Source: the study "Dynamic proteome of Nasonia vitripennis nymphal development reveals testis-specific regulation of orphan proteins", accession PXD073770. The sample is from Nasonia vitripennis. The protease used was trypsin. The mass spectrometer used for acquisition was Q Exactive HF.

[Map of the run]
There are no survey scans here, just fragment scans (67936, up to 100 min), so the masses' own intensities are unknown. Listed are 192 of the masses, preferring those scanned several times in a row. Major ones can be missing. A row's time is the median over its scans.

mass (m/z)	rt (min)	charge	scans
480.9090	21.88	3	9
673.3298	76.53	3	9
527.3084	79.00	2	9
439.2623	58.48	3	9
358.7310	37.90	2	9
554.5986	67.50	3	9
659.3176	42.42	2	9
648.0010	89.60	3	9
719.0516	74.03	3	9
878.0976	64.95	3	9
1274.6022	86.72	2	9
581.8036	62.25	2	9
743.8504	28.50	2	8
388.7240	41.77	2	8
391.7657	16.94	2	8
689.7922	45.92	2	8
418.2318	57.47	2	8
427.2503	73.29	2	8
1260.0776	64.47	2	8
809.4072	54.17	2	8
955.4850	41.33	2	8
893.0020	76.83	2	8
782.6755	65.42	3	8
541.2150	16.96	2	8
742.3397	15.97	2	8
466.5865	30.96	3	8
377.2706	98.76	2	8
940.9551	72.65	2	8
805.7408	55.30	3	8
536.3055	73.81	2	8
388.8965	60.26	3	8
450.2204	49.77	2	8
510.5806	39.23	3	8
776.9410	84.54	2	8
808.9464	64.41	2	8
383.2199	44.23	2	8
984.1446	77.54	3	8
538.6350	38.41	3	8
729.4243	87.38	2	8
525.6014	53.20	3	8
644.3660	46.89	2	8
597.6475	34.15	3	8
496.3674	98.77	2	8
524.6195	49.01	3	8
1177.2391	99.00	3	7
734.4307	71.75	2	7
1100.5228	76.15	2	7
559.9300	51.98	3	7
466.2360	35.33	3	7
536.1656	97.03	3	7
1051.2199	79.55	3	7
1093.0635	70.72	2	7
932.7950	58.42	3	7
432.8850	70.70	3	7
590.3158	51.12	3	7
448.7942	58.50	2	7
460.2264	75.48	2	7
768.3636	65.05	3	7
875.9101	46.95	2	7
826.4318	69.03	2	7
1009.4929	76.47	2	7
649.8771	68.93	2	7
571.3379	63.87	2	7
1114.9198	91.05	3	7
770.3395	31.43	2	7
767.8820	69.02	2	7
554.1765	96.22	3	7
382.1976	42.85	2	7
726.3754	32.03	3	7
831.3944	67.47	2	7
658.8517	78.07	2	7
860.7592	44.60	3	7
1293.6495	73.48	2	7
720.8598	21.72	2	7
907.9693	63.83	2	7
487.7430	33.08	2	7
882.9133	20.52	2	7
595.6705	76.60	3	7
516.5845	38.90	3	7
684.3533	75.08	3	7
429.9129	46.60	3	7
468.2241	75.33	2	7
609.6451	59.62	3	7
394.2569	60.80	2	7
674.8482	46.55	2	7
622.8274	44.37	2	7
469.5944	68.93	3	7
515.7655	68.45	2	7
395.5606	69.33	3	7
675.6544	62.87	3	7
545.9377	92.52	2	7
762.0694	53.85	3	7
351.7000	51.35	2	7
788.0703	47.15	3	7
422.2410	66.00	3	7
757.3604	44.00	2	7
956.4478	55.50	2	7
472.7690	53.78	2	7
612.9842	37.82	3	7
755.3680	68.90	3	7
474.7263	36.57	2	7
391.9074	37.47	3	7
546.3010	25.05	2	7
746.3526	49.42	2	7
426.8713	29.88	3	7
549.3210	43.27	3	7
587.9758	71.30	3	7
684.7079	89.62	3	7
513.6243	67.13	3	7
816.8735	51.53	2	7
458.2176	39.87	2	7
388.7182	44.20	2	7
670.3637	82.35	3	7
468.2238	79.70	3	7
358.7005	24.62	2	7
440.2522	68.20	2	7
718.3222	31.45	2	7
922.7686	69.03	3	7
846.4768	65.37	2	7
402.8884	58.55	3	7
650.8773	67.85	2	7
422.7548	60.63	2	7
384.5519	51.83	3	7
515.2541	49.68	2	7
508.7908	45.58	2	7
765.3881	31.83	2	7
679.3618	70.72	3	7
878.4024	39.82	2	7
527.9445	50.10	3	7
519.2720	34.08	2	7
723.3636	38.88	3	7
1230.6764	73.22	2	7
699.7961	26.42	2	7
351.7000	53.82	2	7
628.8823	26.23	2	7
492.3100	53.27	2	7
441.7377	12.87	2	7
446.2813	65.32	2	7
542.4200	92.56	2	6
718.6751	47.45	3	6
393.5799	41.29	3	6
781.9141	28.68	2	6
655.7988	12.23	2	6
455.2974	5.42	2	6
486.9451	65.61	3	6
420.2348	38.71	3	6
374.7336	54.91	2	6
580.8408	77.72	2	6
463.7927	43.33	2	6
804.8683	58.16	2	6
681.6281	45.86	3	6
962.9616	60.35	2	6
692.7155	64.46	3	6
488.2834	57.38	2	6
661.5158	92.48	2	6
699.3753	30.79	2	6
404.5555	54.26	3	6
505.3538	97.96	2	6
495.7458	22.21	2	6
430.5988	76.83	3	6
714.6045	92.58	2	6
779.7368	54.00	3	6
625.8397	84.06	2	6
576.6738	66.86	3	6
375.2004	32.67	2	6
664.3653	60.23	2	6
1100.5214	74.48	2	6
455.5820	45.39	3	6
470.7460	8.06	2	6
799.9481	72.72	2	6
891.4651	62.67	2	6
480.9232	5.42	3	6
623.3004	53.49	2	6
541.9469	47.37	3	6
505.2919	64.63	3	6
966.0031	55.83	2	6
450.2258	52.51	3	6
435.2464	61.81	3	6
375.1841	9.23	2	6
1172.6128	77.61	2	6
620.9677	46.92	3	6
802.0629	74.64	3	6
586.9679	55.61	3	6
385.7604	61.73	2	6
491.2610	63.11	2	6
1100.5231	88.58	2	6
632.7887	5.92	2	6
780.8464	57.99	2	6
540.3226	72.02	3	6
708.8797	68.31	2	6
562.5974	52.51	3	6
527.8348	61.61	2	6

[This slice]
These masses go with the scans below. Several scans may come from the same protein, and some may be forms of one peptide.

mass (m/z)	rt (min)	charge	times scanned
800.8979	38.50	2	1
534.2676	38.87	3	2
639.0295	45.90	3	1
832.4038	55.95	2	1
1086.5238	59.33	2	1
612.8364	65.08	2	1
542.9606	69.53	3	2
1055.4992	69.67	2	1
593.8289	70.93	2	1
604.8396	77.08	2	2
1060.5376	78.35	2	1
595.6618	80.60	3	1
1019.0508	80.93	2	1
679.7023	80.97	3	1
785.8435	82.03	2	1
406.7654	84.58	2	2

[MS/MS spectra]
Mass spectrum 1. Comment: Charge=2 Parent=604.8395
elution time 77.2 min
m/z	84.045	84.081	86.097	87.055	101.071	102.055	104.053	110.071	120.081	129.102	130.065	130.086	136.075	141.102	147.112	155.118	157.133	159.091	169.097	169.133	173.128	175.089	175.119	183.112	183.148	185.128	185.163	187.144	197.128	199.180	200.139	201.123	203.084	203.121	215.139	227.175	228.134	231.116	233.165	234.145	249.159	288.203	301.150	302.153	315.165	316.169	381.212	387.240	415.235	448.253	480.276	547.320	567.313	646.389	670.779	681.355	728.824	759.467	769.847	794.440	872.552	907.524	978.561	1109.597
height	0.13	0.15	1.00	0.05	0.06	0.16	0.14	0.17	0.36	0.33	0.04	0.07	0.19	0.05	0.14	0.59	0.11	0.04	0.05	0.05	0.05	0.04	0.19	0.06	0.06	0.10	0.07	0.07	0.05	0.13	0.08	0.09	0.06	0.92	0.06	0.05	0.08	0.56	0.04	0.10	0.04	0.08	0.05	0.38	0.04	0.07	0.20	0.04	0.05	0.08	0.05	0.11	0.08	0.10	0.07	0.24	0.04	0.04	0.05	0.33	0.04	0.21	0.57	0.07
Match: VMALINSVFSK
Assignment confidence: 99%
Close rivals: nothing close
From: STI1 domain-containing protein (100680118, A0A7M7HAW2)
Ions assigned: 147.112 (y1) | 234.145 (y2) | 381.212 (y3) | 480.276 (y4) | 567.313 (y5) | 681.355 (y6) | 794.440 (y7) | 907.524 (y8) | 978.561 (y9) | 1109.597 (y10) | 231.116 (b2) | 302.153 (b3) | 415.235 (b4) | 129.102 (y1-H2O) | 130.086 (y1-NH3) | 203.121 (a2) | 387.240 (a4) | 157.133 (internal AL-CO) | 175.089 (internal MA-CO) | 185.128 (internal AL) | 199.180 (internal LI-CO) | 200.139 (internal IN-CO) | 203.084 (internal MA) | 227.175 (internal LI) | 228.134 (internal IN) | 301.150 (internal NSV) | 315.165 (internal INS) | 316.169 (internal MAL) | 84.081 (imm K-NH3) | 86.097 (imm L/I) | 87.055 (imm N) | 104.053 (imm M) | 120.081 (imm F)

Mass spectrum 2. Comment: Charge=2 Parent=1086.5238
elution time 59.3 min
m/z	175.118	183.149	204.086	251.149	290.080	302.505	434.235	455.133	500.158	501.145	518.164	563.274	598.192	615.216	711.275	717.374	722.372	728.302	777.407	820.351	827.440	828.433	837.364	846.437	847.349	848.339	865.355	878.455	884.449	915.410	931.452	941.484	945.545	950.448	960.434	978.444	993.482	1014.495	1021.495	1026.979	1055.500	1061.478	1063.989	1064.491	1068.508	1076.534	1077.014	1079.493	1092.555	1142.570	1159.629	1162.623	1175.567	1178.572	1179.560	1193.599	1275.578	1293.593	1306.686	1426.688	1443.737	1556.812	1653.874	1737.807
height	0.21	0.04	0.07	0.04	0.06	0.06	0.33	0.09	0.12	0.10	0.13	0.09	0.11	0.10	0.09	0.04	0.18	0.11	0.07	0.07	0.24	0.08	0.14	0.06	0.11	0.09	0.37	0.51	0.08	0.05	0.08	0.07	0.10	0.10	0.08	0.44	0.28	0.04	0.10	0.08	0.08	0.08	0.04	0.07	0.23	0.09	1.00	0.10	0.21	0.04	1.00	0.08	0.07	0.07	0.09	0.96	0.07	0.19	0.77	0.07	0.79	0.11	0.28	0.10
Match: EC(+57.02)NNPIHLTVDTTLEGTTR selected as M+1
Assignment confidence: 99%
Close rivals: nothing close
From: Eukaryotic translation initiation factor 3 subunit F (A0A7M6UMU5)
Ions assigned: 175.118 (y1) | 434.235 (y4) | 563.274 (y5) | 777.407 (y7) | 878.455 (y8) | 993.482 (y9) | 1092.555 (y10) | 1193.599 (y11) | 1306.686 (y12) | 1443.737 (y13) | 722.372 (y13++) | 1556.812 (y14) | 1653.874 (y15) | 827.440 (y15++) | 941.484 (y17++) | 1021.495 (y18++) | 290.080 (b2) | 518.164 (b4) | 615.216 (b5) | 728.302 (b6) | 865.355 (b7) | 978.444 (b8) | 1079.493 (b9) | 1293.593 (b11) | 1737.807 (b15) | 500.158 (b4-H2O) | 598.192 (b5-NH3) | 711.275 (b6-NH3) | 847.349 (b7-H2O) | 848.339 (b7-NH3) | 960.434 (b8-H2O) | 1061.478 (b9-H2O) | 1275.578 (b11-H2O) | 837.364 (a7) | 950.448 (a8) | 1077.014 (precursor-H2O++) | 251.149 (internal IH)

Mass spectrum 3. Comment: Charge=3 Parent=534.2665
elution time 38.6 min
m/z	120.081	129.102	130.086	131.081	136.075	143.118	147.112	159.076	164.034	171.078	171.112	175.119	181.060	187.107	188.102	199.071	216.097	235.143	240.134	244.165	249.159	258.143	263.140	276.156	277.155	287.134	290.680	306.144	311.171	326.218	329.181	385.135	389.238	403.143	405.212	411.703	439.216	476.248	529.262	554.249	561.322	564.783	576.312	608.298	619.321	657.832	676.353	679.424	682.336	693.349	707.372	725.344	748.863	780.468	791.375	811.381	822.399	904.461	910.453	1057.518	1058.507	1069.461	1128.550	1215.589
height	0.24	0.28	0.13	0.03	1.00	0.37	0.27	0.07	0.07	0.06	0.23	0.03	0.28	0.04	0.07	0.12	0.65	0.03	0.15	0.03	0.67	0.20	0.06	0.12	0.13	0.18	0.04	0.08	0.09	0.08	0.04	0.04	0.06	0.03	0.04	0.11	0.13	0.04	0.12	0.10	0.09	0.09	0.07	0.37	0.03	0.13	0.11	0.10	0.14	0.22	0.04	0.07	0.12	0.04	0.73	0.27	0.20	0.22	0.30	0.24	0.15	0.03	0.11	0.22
Match: SQAVSAFVEKDYEK
Assignment confidence: 99%
Close rivals: nothing close
From: STI1 domain-containing protein (100680118, A0A7M7HAW2)
Ions assigned: 147.112 (y1) | 276.156 (y2) | 439.216 (y3) | 554.249 (y4) | 682.336 (y5) | 811.381 (y6) | 910.453 (y7) | 1057.518 (y8) | 529.262 (y8++) | 1128.550 (y9) | 564.783 (y9++) | 1215.589 (y10) | 608.298 (y10++) | 657.832 (y11++) | 693.349 (y12++) | 216.097 (b2) | 287.134 (b3) | 129.102 (y1-H2O) | 130.086 (y1-NH3) | 258.143 (y2-H2O) | 748.863 (y13-NH3++) | 199.071 (b2-NH3) | 188.102 (a2) | 131.081 (internal SA-CO) | 143.118 (internal AV-CO) | 159.076 (internal SA) | 171.112 (internal AV) | 187.107 (internal VS) | 306.144 (internal SAF) | 329.181 (internal AVSA) | 405.212 (internal VSAF) | 120.081 (imm F) | 136.075 (imm Y)
Further peaks fit a co-eluting peptide: YLDDATLEK (2+), giving 277.155 (b2) | 389.238 (y3) | 561.322 (y5) | 676.353 (y6) | 791.375 (y7) | 904.461 (y8)

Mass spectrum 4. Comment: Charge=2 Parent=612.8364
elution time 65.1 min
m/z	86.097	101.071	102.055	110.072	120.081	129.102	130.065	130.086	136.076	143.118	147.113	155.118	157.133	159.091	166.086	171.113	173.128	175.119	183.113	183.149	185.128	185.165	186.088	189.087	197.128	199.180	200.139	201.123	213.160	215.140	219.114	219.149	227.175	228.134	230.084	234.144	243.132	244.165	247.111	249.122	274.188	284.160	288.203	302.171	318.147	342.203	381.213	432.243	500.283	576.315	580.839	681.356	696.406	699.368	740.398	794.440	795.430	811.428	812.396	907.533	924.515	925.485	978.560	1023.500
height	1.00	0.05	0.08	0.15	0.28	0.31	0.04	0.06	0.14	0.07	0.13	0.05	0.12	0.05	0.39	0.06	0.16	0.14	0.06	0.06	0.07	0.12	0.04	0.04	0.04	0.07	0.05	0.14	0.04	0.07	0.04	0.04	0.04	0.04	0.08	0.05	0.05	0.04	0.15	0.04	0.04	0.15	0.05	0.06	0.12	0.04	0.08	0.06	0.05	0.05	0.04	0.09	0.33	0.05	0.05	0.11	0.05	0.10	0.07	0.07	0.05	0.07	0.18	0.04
Against scan 1, this peptide measures about 15.99 Da heavier. The peaks in common include that scan's y1, y2, y3, y6, y7 and y9. Moved by the same mass: that scan's b2 to 247.111, b3 to 318.147.
Match: VM(+15.99)ALINSVFSK
Assignment confidence: 99%
Close rivals: nothing close
From: STI1 domain-containing protein (100680118, A0A7M7HAW2)
Ions assigned: 147.113 (y1) | 234.144 (y2) | 381.213 (y3) | 284.160 (y5++) | 681.356 (y6) | 794.440 (y7) | 978.560 (y9) | 247.111 (b2) | 318.147 (b3) | 129.102 (y1-H2O) | 130.086 (y1-NH3) | 183.113 (b2-CH4SO) | 219.114 (a2) | 580.839 (precursor-CH4SO++) | 86.097 (imm L/I) | 120.081 (imm F)

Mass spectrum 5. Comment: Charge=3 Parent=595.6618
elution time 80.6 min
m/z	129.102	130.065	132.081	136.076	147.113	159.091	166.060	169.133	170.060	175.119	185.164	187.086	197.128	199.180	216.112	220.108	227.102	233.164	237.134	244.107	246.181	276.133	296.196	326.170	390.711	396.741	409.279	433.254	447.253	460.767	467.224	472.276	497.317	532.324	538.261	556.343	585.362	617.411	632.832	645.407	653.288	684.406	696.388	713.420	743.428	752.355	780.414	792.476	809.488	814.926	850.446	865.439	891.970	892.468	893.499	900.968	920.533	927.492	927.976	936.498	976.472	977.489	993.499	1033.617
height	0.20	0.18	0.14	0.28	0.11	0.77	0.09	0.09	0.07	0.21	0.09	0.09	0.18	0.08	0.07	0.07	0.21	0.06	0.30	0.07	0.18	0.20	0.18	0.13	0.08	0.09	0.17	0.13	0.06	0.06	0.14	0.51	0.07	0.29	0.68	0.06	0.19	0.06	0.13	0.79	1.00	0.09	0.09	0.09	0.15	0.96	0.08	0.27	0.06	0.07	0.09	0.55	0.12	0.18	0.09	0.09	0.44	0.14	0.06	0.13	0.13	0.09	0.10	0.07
Match: VHPVVLFQIVDAYER
Assignment confidence: 99%
Close rivals: nothing close
From: Eukaryotic translation initiation factor 3 subunit F (A0A7M6UMU5)
Ions assigned: 175.119 (y1) | 467.224 (y3) | 538.261 (y4) | 653.288 (y5) | 752.355 (y6) | 865.439 (y7) | 993.499 (y8) | 237.134 (b2) | 433.254 (b4) | 532.324 (b5) | 645.407 (b6) | 792.476 (b7) | 396.741 (b7++) | 920.533 (b8) | 460.767 (b8++) | 1033.617 (b9) | 976.472 (y8-NH3) | 617.411 (a6) | 169.133 (internal PV-CO) | 197.128 (internal PV) | 276.133 (internal FQ) | 296.196 (internal PVV) | 409.279 (internal PVVL) | 684.406 (internal PVVLFQ) | 136.076 (imm Y)

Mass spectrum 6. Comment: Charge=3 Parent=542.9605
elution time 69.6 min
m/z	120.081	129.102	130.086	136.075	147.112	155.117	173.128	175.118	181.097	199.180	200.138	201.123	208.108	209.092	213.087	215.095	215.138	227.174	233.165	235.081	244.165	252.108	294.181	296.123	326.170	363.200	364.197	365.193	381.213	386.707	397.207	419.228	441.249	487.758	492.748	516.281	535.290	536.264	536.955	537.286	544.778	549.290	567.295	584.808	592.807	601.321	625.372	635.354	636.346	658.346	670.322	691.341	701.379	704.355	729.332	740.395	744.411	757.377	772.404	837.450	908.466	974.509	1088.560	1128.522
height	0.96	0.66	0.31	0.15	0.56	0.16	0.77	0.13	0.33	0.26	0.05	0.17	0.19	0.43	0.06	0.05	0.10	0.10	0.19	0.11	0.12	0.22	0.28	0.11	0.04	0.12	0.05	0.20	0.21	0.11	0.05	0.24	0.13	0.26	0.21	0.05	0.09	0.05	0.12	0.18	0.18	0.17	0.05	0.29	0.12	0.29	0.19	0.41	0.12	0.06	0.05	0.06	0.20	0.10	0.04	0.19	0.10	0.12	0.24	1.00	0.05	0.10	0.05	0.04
Match: QPSIINHPDLAFFK
Assignment confidence: 99%
Close rivals: nothing close
From: STI1 domain-containing protein (100680118, A0A7M7HAW2)
Ions assigned: 147.112 (y1) | 294.181 (y2) | 441.249 (y3) | 625.372 (y5) | 740.395 (y6) | 837.450 (y7) | 419.228 (y7++) | 974.509 (y8) | 487.758 (y8++) | 1088.560 (y9) | 544.778 (y9++) | 601.321 (y10++) | 701.379 (y12++) | 129.102 (y1-H2O) | 130.086 (y1-NH3) | 536.264 (y9-NH3++) | 592.807 (y10-NH3++) | 208.108 (b2-H2O) | 209.092 (b2-NH3) | 296.123 (b3-NH3) | 635.354 (b6-H2O) | 772.404 (b7-H2O) | 386.707 (b7-H2O++) | 492.748 (b9-H2O++) | 549.290 (b10-H2O++) | 584.808 (b11-H2O++) | 658.346 (b12-H2O++) | 536.955 (precursor-H2O+++) | 537.286 (precursor-NH3+++) | 173.128 (internal SI-CO) | 199.180 (internal II-CO) | 201.123 (internal SI) | 213.087 (internal PD) | 227.174 (internal II) | 252.108 (internal NH) | 326.170 (internal PDL) | 365.193 (internal INH) | 397.207 (internal PDLA) | 691.341 (internal PDLAFF) | 120.081 (imm F)

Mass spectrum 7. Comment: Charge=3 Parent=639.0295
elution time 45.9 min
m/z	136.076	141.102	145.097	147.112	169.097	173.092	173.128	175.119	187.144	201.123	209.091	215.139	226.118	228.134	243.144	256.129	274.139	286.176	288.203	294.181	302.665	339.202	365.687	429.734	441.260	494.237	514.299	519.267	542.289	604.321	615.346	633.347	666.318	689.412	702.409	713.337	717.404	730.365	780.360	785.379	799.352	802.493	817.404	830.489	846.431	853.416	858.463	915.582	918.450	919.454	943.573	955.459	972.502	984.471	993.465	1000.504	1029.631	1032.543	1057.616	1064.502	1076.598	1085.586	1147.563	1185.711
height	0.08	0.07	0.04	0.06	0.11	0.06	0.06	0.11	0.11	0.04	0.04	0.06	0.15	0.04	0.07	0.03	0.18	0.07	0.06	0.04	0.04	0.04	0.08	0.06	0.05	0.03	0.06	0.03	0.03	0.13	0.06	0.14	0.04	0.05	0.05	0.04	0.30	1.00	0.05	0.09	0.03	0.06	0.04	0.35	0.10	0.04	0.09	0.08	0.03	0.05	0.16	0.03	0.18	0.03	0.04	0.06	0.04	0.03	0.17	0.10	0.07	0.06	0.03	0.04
Match: RGQVYLLLNKPNAC(+57.02)IR
Assignment confidence: 99%
Close rivals: nothing close
From: STI1 domain-containing protein (100680118, A0A7M7HAW2)
Ions assigned: 175.119 (y1) | 288.203 (y2) | 519.267 (y4) | 730.365 (y6) | 365.687 (y6++) | 858.463 (y7) | 429.734 (y7++) | 972.502 (y8) | 1085.586 (y9) | 441.260 (b4) | 604.321 (b5) | 302.665 (b5++) | 717.404 (b6) | 830.489 (b7) | 943.573 (b8) | 1057.616 (b9) | 1185.711 (b10) | 713.337 (y6-NH3) | 689.412 (a6) | 802.493 (a7) | 915.582 (a8) | 633.347 (precursor-NH3+++) | 228.134 (internal QV) | 243.144 (internal NK) | 136.076 (imm Y)

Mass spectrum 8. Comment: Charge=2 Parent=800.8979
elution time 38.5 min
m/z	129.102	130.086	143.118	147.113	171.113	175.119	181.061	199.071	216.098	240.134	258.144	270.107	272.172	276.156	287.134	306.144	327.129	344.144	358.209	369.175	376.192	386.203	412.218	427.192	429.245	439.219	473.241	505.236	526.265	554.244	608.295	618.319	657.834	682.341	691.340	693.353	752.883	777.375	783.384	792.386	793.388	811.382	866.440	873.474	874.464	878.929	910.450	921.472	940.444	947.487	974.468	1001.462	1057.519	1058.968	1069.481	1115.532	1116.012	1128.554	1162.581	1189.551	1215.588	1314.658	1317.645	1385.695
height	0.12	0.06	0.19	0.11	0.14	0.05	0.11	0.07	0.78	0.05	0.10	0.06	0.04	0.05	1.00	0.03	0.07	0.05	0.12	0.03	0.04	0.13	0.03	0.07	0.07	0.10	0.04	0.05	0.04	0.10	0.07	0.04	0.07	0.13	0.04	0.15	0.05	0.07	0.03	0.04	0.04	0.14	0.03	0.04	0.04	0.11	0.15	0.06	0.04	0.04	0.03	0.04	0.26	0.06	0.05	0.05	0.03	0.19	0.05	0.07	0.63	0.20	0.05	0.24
Same neutral mass as scan 3, in a different charge state and at about the same time. The peaks in common include that scan's y6, y7, y8, y9, y10, y10++, y11++ and y12++.
Match: SQAVSAFVEKDYEK
Assignment confidence: 99%
Close rivals: nothing close
From: STI1 domain-containing protein (100680118, A0A7M7HAW2)
Ions assigned: 147.113 (y1) | 276.156 (y2) | 439.219 (y3) | 554.244 (y4) | 682.341 (y5) | 811.382 (y6) | 910.450 (y7) | 1057.519 (y8) | 1128.554 (y9) | 1215.588 (y10) | 608.295 (y10++) | 1314.658 (y11) | 657.834 (y11++) | 1385.695 (y12) | 693.353 (y12++) | 216.098 (b2) | 287.134 (b3) | 386.203 (b4) | 691.340 (b7) | 1162.581 (b11) | 129.102 (y1-H2O) | 130.086 (y1-NH3) | 258.144 (y2-H2O) | 199.071 (b2-NH3) | 270.107 (b3-NH3) | 369.175 (b4-NH3) | 526.265 (b6-H2O) | 358.209 (a4) | 792.386 (precursor-NH3++) | 143.118 (internal AV-CO) | 171.113 (internal AV) | 306.144 (internal SAF)

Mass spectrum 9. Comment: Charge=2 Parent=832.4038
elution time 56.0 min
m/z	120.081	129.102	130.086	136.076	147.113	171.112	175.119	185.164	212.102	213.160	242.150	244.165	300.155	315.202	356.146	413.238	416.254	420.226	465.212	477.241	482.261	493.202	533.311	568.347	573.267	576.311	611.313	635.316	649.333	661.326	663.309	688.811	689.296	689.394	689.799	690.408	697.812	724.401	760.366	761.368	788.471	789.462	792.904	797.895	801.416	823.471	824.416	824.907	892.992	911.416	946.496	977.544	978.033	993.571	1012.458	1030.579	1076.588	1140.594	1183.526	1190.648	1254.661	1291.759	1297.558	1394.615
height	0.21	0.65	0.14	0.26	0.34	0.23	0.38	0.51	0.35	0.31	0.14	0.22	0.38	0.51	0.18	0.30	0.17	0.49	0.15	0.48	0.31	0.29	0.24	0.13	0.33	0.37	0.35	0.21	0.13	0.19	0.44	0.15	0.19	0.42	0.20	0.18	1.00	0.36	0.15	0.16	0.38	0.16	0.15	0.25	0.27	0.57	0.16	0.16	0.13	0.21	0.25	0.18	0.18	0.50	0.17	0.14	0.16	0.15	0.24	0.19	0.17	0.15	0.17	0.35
Match: LGVPNGNTGC(+57.02)MFTPAK
Assignment confidence: 99%
Close rivals: nothing close
From: Eukaryotic translation initiation factor 3 subunit F (A0A7M6UMU5)
Ions assigned: 147.113 (y1) | 315.202 (y3) | 416.254 (y4) | 911.416 (y8) | 1012.458 (y9) | 1183.526 (y11) | 1297.558 (y12) | 1394.615 (y13) | 697.812 (y13++) | 171.112 (b2) | 129.102 (y1-H2O) | 130.086 (y1-NH3) | 688.811 (y13-H2O++) | 689.296 (y13-NH3++) | 635.316 (b7-NH3) | 120.081 (imm F) | 689.799 (y13-NH3++ isotope)

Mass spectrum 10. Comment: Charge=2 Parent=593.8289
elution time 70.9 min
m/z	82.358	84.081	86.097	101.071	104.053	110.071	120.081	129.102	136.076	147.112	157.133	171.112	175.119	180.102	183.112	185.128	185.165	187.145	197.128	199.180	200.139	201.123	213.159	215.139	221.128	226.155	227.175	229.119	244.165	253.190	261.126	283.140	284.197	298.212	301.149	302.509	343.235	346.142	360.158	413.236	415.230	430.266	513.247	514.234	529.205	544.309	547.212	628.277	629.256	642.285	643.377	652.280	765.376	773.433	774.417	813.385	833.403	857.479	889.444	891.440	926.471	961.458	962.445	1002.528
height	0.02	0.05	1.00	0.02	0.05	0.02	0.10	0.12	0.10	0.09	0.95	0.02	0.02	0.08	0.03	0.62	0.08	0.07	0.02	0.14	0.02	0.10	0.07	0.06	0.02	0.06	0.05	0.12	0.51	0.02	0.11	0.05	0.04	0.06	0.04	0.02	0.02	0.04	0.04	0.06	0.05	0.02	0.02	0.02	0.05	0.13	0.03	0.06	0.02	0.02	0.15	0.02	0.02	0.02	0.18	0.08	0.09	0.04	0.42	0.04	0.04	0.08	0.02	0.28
Match: ALLDMVNSVPK
Assignment confidence: 99%
Close rivals: nothing close
From: Eukaryotic translation initiation factor 3 subunit F (A0A7M6UMU5)
Ions assigned: 147.112 (y1) | 244.165 (y2) | 343.235 (y3) | 430.266 (y4) | 544.309 (y5) | 643.377 (y6) | 774.417 (y7) | 889.444 (y8) | 1002.528 (y9) | 185.128 (b2) | 298.212 (b3) | 413.236 (b4) | 129.102 (y1-H2O) | 226.155 (y2-H2O) | 926.471 (b9-NH3) | 157.133 (a2) | 197.128 (internal VP) | 199.180 (internal LL-CO) | 201.123 (internal LD-CO) | 227.175 (internal LL) | 229.119 (internal LD) | 283.140 (internal VNS-H2O) | 301.149 (internal VNS) | 346.142 (internal DMV) | 360.158 (internal LDM) | 84.081 (imm K-NH3) | 86.097 (imm L/I) | 104.053 (imm M)

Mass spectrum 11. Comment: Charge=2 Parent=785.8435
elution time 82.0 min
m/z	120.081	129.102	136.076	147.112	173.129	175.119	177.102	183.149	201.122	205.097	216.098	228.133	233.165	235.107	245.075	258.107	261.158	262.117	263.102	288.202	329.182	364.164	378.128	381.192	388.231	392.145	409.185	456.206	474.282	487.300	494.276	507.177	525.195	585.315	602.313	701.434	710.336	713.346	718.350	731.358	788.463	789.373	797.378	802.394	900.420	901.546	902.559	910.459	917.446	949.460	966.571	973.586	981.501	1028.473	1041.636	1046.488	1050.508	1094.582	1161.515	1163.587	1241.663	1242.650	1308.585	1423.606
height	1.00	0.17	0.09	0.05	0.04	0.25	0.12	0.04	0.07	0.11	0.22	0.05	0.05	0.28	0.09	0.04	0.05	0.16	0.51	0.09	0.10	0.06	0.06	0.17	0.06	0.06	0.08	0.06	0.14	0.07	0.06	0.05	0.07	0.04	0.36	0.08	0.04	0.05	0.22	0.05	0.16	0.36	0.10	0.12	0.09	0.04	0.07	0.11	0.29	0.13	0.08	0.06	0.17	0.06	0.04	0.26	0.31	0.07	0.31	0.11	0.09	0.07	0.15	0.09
Match: FDFDEQADEWLR
Assignment confidence: 99%
Close rivals: nothing close
From: STI1 domain-containing protein (100680118, A0A7M7HAW2)
Ions assigned: 175.119 (y1) | 288.202 (y2) | 474.282 (y3) | 718.350 (y5) | 917.446 (y7) | 1046.488 (y8) | 1161.515 (y9) | 1308.585 (y10) | 1423.606 (y11) | 263.102 (b2) | 525.195 (b4) | 585.315 (y4-H2O) | 900.420 (y7-NH3) | 1028.473 (y8-H2O) | 235.107 (a2) | 245.075 (internal DE) | 258.107 (internal EQ) | 378.128 (internal DFD) | 392.145 (internal FDE) | 120.081 (imm F)
Further peaks fit a co-eluting peptide: GFGFITFAEPGSVDK (2+), giving 147.112 (y1) | 205.097 (b2) | 262.117 (b3) | 409.185 (b4) | 602.313 (y6) | 731.358 (y7) | 802.394 (y8) | 949.460 (y9) | 1050.508 (y10) | 1163.587 (y11)

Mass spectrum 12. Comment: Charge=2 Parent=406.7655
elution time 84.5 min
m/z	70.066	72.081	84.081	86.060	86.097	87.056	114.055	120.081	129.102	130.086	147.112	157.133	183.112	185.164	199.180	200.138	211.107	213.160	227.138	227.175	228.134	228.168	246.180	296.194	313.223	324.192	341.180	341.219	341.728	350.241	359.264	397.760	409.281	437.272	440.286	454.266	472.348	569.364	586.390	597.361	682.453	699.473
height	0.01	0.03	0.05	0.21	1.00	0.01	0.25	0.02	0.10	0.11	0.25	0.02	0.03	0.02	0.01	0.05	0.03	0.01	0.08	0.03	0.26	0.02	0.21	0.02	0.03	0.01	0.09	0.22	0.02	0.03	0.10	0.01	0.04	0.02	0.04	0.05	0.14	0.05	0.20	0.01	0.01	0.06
Match: (+42.01)-ALNLLVK
Assignment confidence: 99%
Close rivals: nothing close
From: Eukaryotic translation initiation factor 3 subunit F (A0A7M6UMU5)
Ions assigned: 147.112 (y1) | 246.180 (y2) | 359.264 (y3) | 472.348 (y4) | 586.390 (y5) | 699.473 (y6) | 350.241 (y6++) | 114.055 (b1) | 227.138 (b2) | 341.180 (b3) | 454.266 (b4) | 129.102 (y1-H2O) | 130.086 (y1-NH3) | 228.168 (y2-H2O) | 569.364 (y5-NH3) | 682.453 (y6-NH3) | 341.728 (y6-NH3++) | 86.060 (a1) | 397.760 (precursor-H2O++) | 185.164 (internal LV-CO) | 199.180 (internal LL-CO) | 200.138 (internal LN-CO) | 213.160 (internal LV) | 227.175 (internal LL) | 228.134 (internal LN) | 341.219 (internal LNL) | 440.286 (internal NLLV) | 72.081 (imm V) | 84.081 (imm K-NH3) | 86.097 (imm L/I) | 87.056 (imm N)

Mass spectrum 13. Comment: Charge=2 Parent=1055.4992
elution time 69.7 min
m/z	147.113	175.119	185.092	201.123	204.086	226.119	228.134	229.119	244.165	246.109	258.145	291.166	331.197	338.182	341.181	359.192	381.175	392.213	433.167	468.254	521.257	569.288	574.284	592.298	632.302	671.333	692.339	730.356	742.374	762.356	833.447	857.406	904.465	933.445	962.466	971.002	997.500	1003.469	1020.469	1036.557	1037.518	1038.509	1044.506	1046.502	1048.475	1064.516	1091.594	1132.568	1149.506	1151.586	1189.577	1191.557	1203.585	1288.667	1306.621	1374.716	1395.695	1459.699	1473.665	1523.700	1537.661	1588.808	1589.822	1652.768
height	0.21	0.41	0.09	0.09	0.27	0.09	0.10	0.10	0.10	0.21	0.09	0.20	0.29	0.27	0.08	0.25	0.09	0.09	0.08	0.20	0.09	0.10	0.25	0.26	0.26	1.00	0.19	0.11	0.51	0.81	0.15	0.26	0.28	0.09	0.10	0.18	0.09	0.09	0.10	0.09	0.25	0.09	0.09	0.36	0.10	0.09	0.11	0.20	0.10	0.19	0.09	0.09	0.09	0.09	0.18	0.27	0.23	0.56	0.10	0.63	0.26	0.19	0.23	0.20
Match: TSGIVEPM(+15.99)M(+15.99)DLAQIAEASSK
Assignment confidence: 90%
Close rivals: nothing close
From: Eukaryotic translation initiation factor 3 subunit F (A0A7M6UMU5)
Ions assigned: 147.113 (y1) | 392.213 (y4) | 521.257 (y5) | 592.298 (y6) | 833.447 (y8) | 904.465 (y9) | 1132.568 (y11) | 1523.700 (y14) | 762.356 (y14++) | 1652.768 (y15) | 246.109 (b3) | 359.192 (b4) | 574.284 (y6-H2O) | 1459.699 (y14-CH4SO) | 730.356 (y14-CH4SO++) | 341.181 (b4-H2O) | 569.288 (b6-H2O) | 331.197 (a4) | 1046.502 (precursor-H2O++) | 258.145 (internal SGI)

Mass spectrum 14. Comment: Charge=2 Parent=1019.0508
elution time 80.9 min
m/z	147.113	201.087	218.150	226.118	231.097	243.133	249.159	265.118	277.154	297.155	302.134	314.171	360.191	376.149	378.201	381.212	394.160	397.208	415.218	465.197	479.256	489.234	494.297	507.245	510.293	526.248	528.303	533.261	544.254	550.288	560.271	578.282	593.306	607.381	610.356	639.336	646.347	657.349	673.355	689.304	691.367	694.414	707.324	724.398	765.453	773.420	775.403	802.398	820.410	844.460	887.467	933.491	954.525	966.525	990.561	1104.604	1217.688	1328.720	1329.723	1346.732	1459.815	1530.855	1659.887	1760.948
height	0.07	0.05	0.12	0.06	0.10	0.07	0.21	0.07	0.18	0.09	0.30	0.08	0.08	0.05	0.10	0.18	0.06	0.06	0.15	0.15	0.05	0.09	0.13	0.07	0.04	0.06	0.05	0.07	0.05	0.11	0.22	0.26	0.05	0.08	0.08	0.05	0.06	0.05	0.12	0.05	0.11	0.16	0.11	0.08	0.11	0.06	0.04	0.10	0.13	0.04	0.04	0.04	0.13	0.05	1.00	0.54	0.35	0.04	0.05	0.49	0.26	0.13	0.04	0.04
Match: LYTEAIELNPQASLLYAK
Assignment confidence: 99%
Close rivals: nothing close
From: STI1 domain-containing protein (100680118, A0A7M7HAW2)
Ions assigned: 147.113 (y1) | 218.150 (y2) | 381.212 (y3) | 494.297 (y4) | 607.381 (y5) | 694.414 (y6) | 765.453 (y7) | 990.561 (y9) | 1104.604 (y10) | 1217.688 (y11) | 1346.732 (y12) | 1459.815 (y13) | 1530.855 (y14) | 1659.887 (y15) | 1760.948 (y16) | 277.154 (b2) | 378.201 (b3) | 507.245 (b4) | 578.282 (b5) | 691.367 (b6) | 820.410 (b7) | 933.491 (b8) | 1328.720 (y12-H2O) | 360.191 (b3-H2O) | 489.234 (b4-H2O) | 560.271 (b5-H2O) | 673.355 (b6-H2O) | 802.398 (b7-H2O) | 249.159 (a2) | 550.288 (a5) | 201.087 (internal EA) | 226.118 (internal PQ) | 231.097 (internal TE) | 243.133 (internal IE) | 265.118 (internal YT) | 297.155 (internal PQA) | 302.134 (internal TEA) | 314.171 (internal EAI) | 376.149 (internal YTE-H2O) | 394.160 (internal YTE) | 415.218 (internal TEAI) | 465.197 (internal YTEA) | 610.356 (internal PQASLL) | 1329.723 (y12-H2O isotope)

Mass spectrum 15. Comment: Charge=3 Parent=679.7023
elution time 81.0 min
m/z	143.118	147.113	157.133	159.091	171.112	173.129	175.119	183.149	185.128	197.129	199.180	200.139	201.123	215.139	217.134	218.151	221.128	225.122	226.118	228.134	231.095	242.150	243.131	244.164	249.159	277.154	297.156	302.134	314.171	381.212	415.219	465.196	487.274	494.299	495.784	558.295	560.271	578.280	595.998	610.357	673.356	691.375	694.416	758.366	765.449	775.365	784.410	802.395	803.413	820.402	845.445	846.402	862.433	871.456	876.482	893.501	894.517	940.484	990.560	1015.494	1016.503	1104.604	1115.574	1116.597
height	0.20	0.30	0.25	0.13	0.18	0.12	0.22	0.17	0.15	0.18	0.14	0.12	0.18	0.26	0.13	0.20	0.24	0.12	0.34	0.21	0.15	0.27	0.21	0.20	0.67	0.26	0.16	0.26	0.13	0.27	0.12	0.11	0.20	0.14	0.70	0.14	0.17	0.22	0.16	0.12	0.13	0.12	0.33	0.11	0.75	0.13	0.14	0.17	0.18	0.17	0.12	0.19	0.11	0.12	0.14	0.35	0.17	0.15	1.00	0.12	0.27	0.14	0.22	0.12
Same neutral mass as scan 14, at another charge and at about the same time. Recurring here: that scan's y1, y2, y3, y4, y6, y7, y9 and y10.
Match: LYTEAIELNPQASLLYAK
Assignment confidence: 99%
Close rivals: nothing close
From: STI1 domain-containing protein (100680118, A0A7M7HAW2)
Ions assigned: 147.113 (y1) | 218.151 (y2) | 381.212 (y3) | 494.299 (y4) | 694.416 (y6) | 765.449 (y7) | 893.501 (y8) | 990.560 (y9) | 495.784 (y9++) | 1104.604 (y10) | 277.154 (b2) | 578.280 (b5) | 820.402 (b7) | 200.139 (y2-H2O) | 201.123 (y2-NH3) | 876.482 (y8-NH3) | 487.274 (y9-NH3++) | 560.271 (b5-H2O) | 673.356 (b6-H2O) | 802.395 (b7-H2O) | 249.159 (a2) | 157.133 (internal AI-CO) | 185.128 (internal AI) | 215.139 (internal IE-CO) | 225.122 (internal IE-H2O) | 226.118 (internal PQ) | 228.134 (internal LN) | 231.095 (internal TE) | 243.131 (internal IE) | 297.156 (internal PQA) | 302.134 (internal TEA) | 314.171 (internal EAI) | 415.219 (internal TEAI) | 465.196 (internal YTEA) | 610.357 (internal PQASLL)

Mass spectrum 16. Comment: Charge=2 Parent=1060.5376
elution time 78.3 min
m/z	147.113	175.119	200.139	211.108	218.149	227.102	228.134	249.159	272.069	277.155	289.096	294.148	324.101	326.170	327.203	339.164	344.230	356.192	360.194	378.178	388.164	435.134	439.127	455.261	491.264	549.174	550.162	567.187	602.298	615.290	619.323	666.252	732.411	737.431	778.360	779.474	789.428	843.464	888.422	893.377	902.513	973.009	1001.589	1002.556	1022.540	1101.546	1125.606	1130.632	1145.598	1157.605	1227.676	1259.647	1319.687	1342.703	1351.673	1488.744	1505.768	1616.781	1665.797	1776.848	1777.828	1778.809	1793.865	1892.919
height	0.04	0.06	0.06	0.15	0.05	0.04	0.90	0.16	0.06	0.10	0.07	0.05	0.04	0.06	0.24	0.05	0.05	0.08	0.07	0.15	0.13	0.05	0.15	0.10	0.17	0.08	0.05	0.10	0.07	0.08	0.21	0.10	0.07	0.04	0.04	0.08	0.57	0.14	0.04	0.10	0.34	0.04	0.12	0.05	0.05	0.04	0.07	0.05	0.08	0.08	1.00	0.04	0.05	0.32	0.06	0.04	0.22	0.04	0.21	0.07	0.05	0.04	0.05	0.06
Match: VQVQC(+57.02)YDPEVIGLQLC(+57.02)AK
Assignment confidence: 90%
Close rivals: nothing close
From: Eukaryotic translation initiation factor 3 subunit F (A0A7M6UMU5)
Ions assigned: 147.113 (y1) | 218.149 (y2) | 378.178 (y3) | 491.264 (y4) | 619.323 (y5) | 732.411 (y6) | 789.428 (y7) | 902.513 (y8) | 1001.589 (y9) | 1130.632 (y10) | 1227.676 (y11) | 1342.703 (y12) | 1505.768 (y13) | 1665.797 (y14) | 1793.865 (y15) | 1892.919 (y16) | 228.134 (b2) | 327.203 (b3) | 455.261 (b4) | 615.290 (b5) | 778.360 (b6) | 893.377 (b7) | 602.298 (y5-NH3) | 1488.744 (y13-NH3) | 888.422 (y15-H2O++) | 211.108 (b2-NH3) | 200.139 (a2) | 227.102 (internal PE) | 289.096 (internal QC(+57.02)) | 324.101 (internal C(+57.02)Y) | 326.170 (internal PEV) | 356.192 (internal QVQ) | 388.164 (internal VQC(+57.02)) | 439.127 (internal C(+57.02)YD) | 567.187 (internal QC(+57.02)YD)

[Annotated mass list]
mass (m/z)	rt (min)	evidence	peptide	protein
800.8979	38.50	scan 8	SQAVSAFVEKDYEK	STI1 domain-containing protein (A0A7M7HAW2)
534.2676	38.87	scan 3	SQAVSAFVEKDYEK	STI1 domain-containing protein (A0A7M7HAW2)
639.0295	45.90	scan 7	RGQVYLLLNKPNAC(+57.02)IR	STI1 domain-containing protein (A0A7M7HAW2)
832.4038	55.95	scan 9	LGVPNGNTGC(+57.02)MFTPAK	Eukaryotic translation initiation factor 3 subunit F (A0A7M6UMU5)
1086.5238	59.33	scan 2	EC(+57.02)NNPIHLTVDTTLEGTTR selected as M+1	Eukaryotic translation initiation factor 3 subunit F (A0A7M6UMU5)
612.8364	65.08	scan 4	VM(+15.99)ALINSVFSK	STI1 domain-containing protein (A0A7M7HAW2)
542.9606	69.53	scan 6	QPSIINHPDLAFFK	STI1 domain-containing protein (A0A7M7HAW2)
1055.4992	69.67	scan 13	TSGIVEPM(+15.99)M(+15.99)DLAQIAEASSK	Eukaryotic translation initiation factor 3 subunit F (A0A7M6UMU5)
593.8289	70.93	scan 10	ALLDMVNSVPK	Eukaryotic translation initiation factor 3 subunit F (A0A7M6UMU5)
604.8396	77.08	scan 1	VMALINSVFSK	STI1 domain-containing protein (A0A7M7HAW2)
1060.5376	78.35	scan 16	VQVQC(+57.02)YDPEVIGLQLC(+57.02)AK	Eukaryotic translation initiation factor 3 subunit F (A0A7M6UMU5)
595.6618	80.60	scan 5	VHPVVLFQIVDAYER	Eukaryotic translation initiation factor 3 subunit F (A0A7M6UMU5)
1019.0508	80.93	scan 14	LYTEAIELNPQASLLYAK	STI1 domain-containing protein (A0A7M7HAW2)
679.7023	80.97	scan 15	LYTEAIELNPQASLLYAK	STI1 domain-containing protein (A0A7M7HAW2)
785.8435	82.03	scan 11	FDFDEQADEWLR	STI1 domain-containing protein (A0A7M7HAW2)
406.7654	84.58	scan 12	(+42.01)-ALNLLVK	Eukaryotic translation initiation factor 3 subunit F (A0A7M6UMU5)

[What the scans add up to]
- Scans 1, 3, 4, 6, 7, 8, 11, 14 and 15: 6 peptides of STI1 domain-containing protein (100680118, A0A7M7HAW2). These scans cover residues 30-43, 128-141, 145-178, 220-231 and 345-355 of its 361 residues.
- Scans 2, 5, 9, 10, 12, 13 and 16: 7 peptides of Eukaryotic translation initiation factor 3 subunit F (A0A7M6UMU5). These scans cover residues 2-23, 108-126, 137-170, 180-199 and 228-238 of its 281 residues.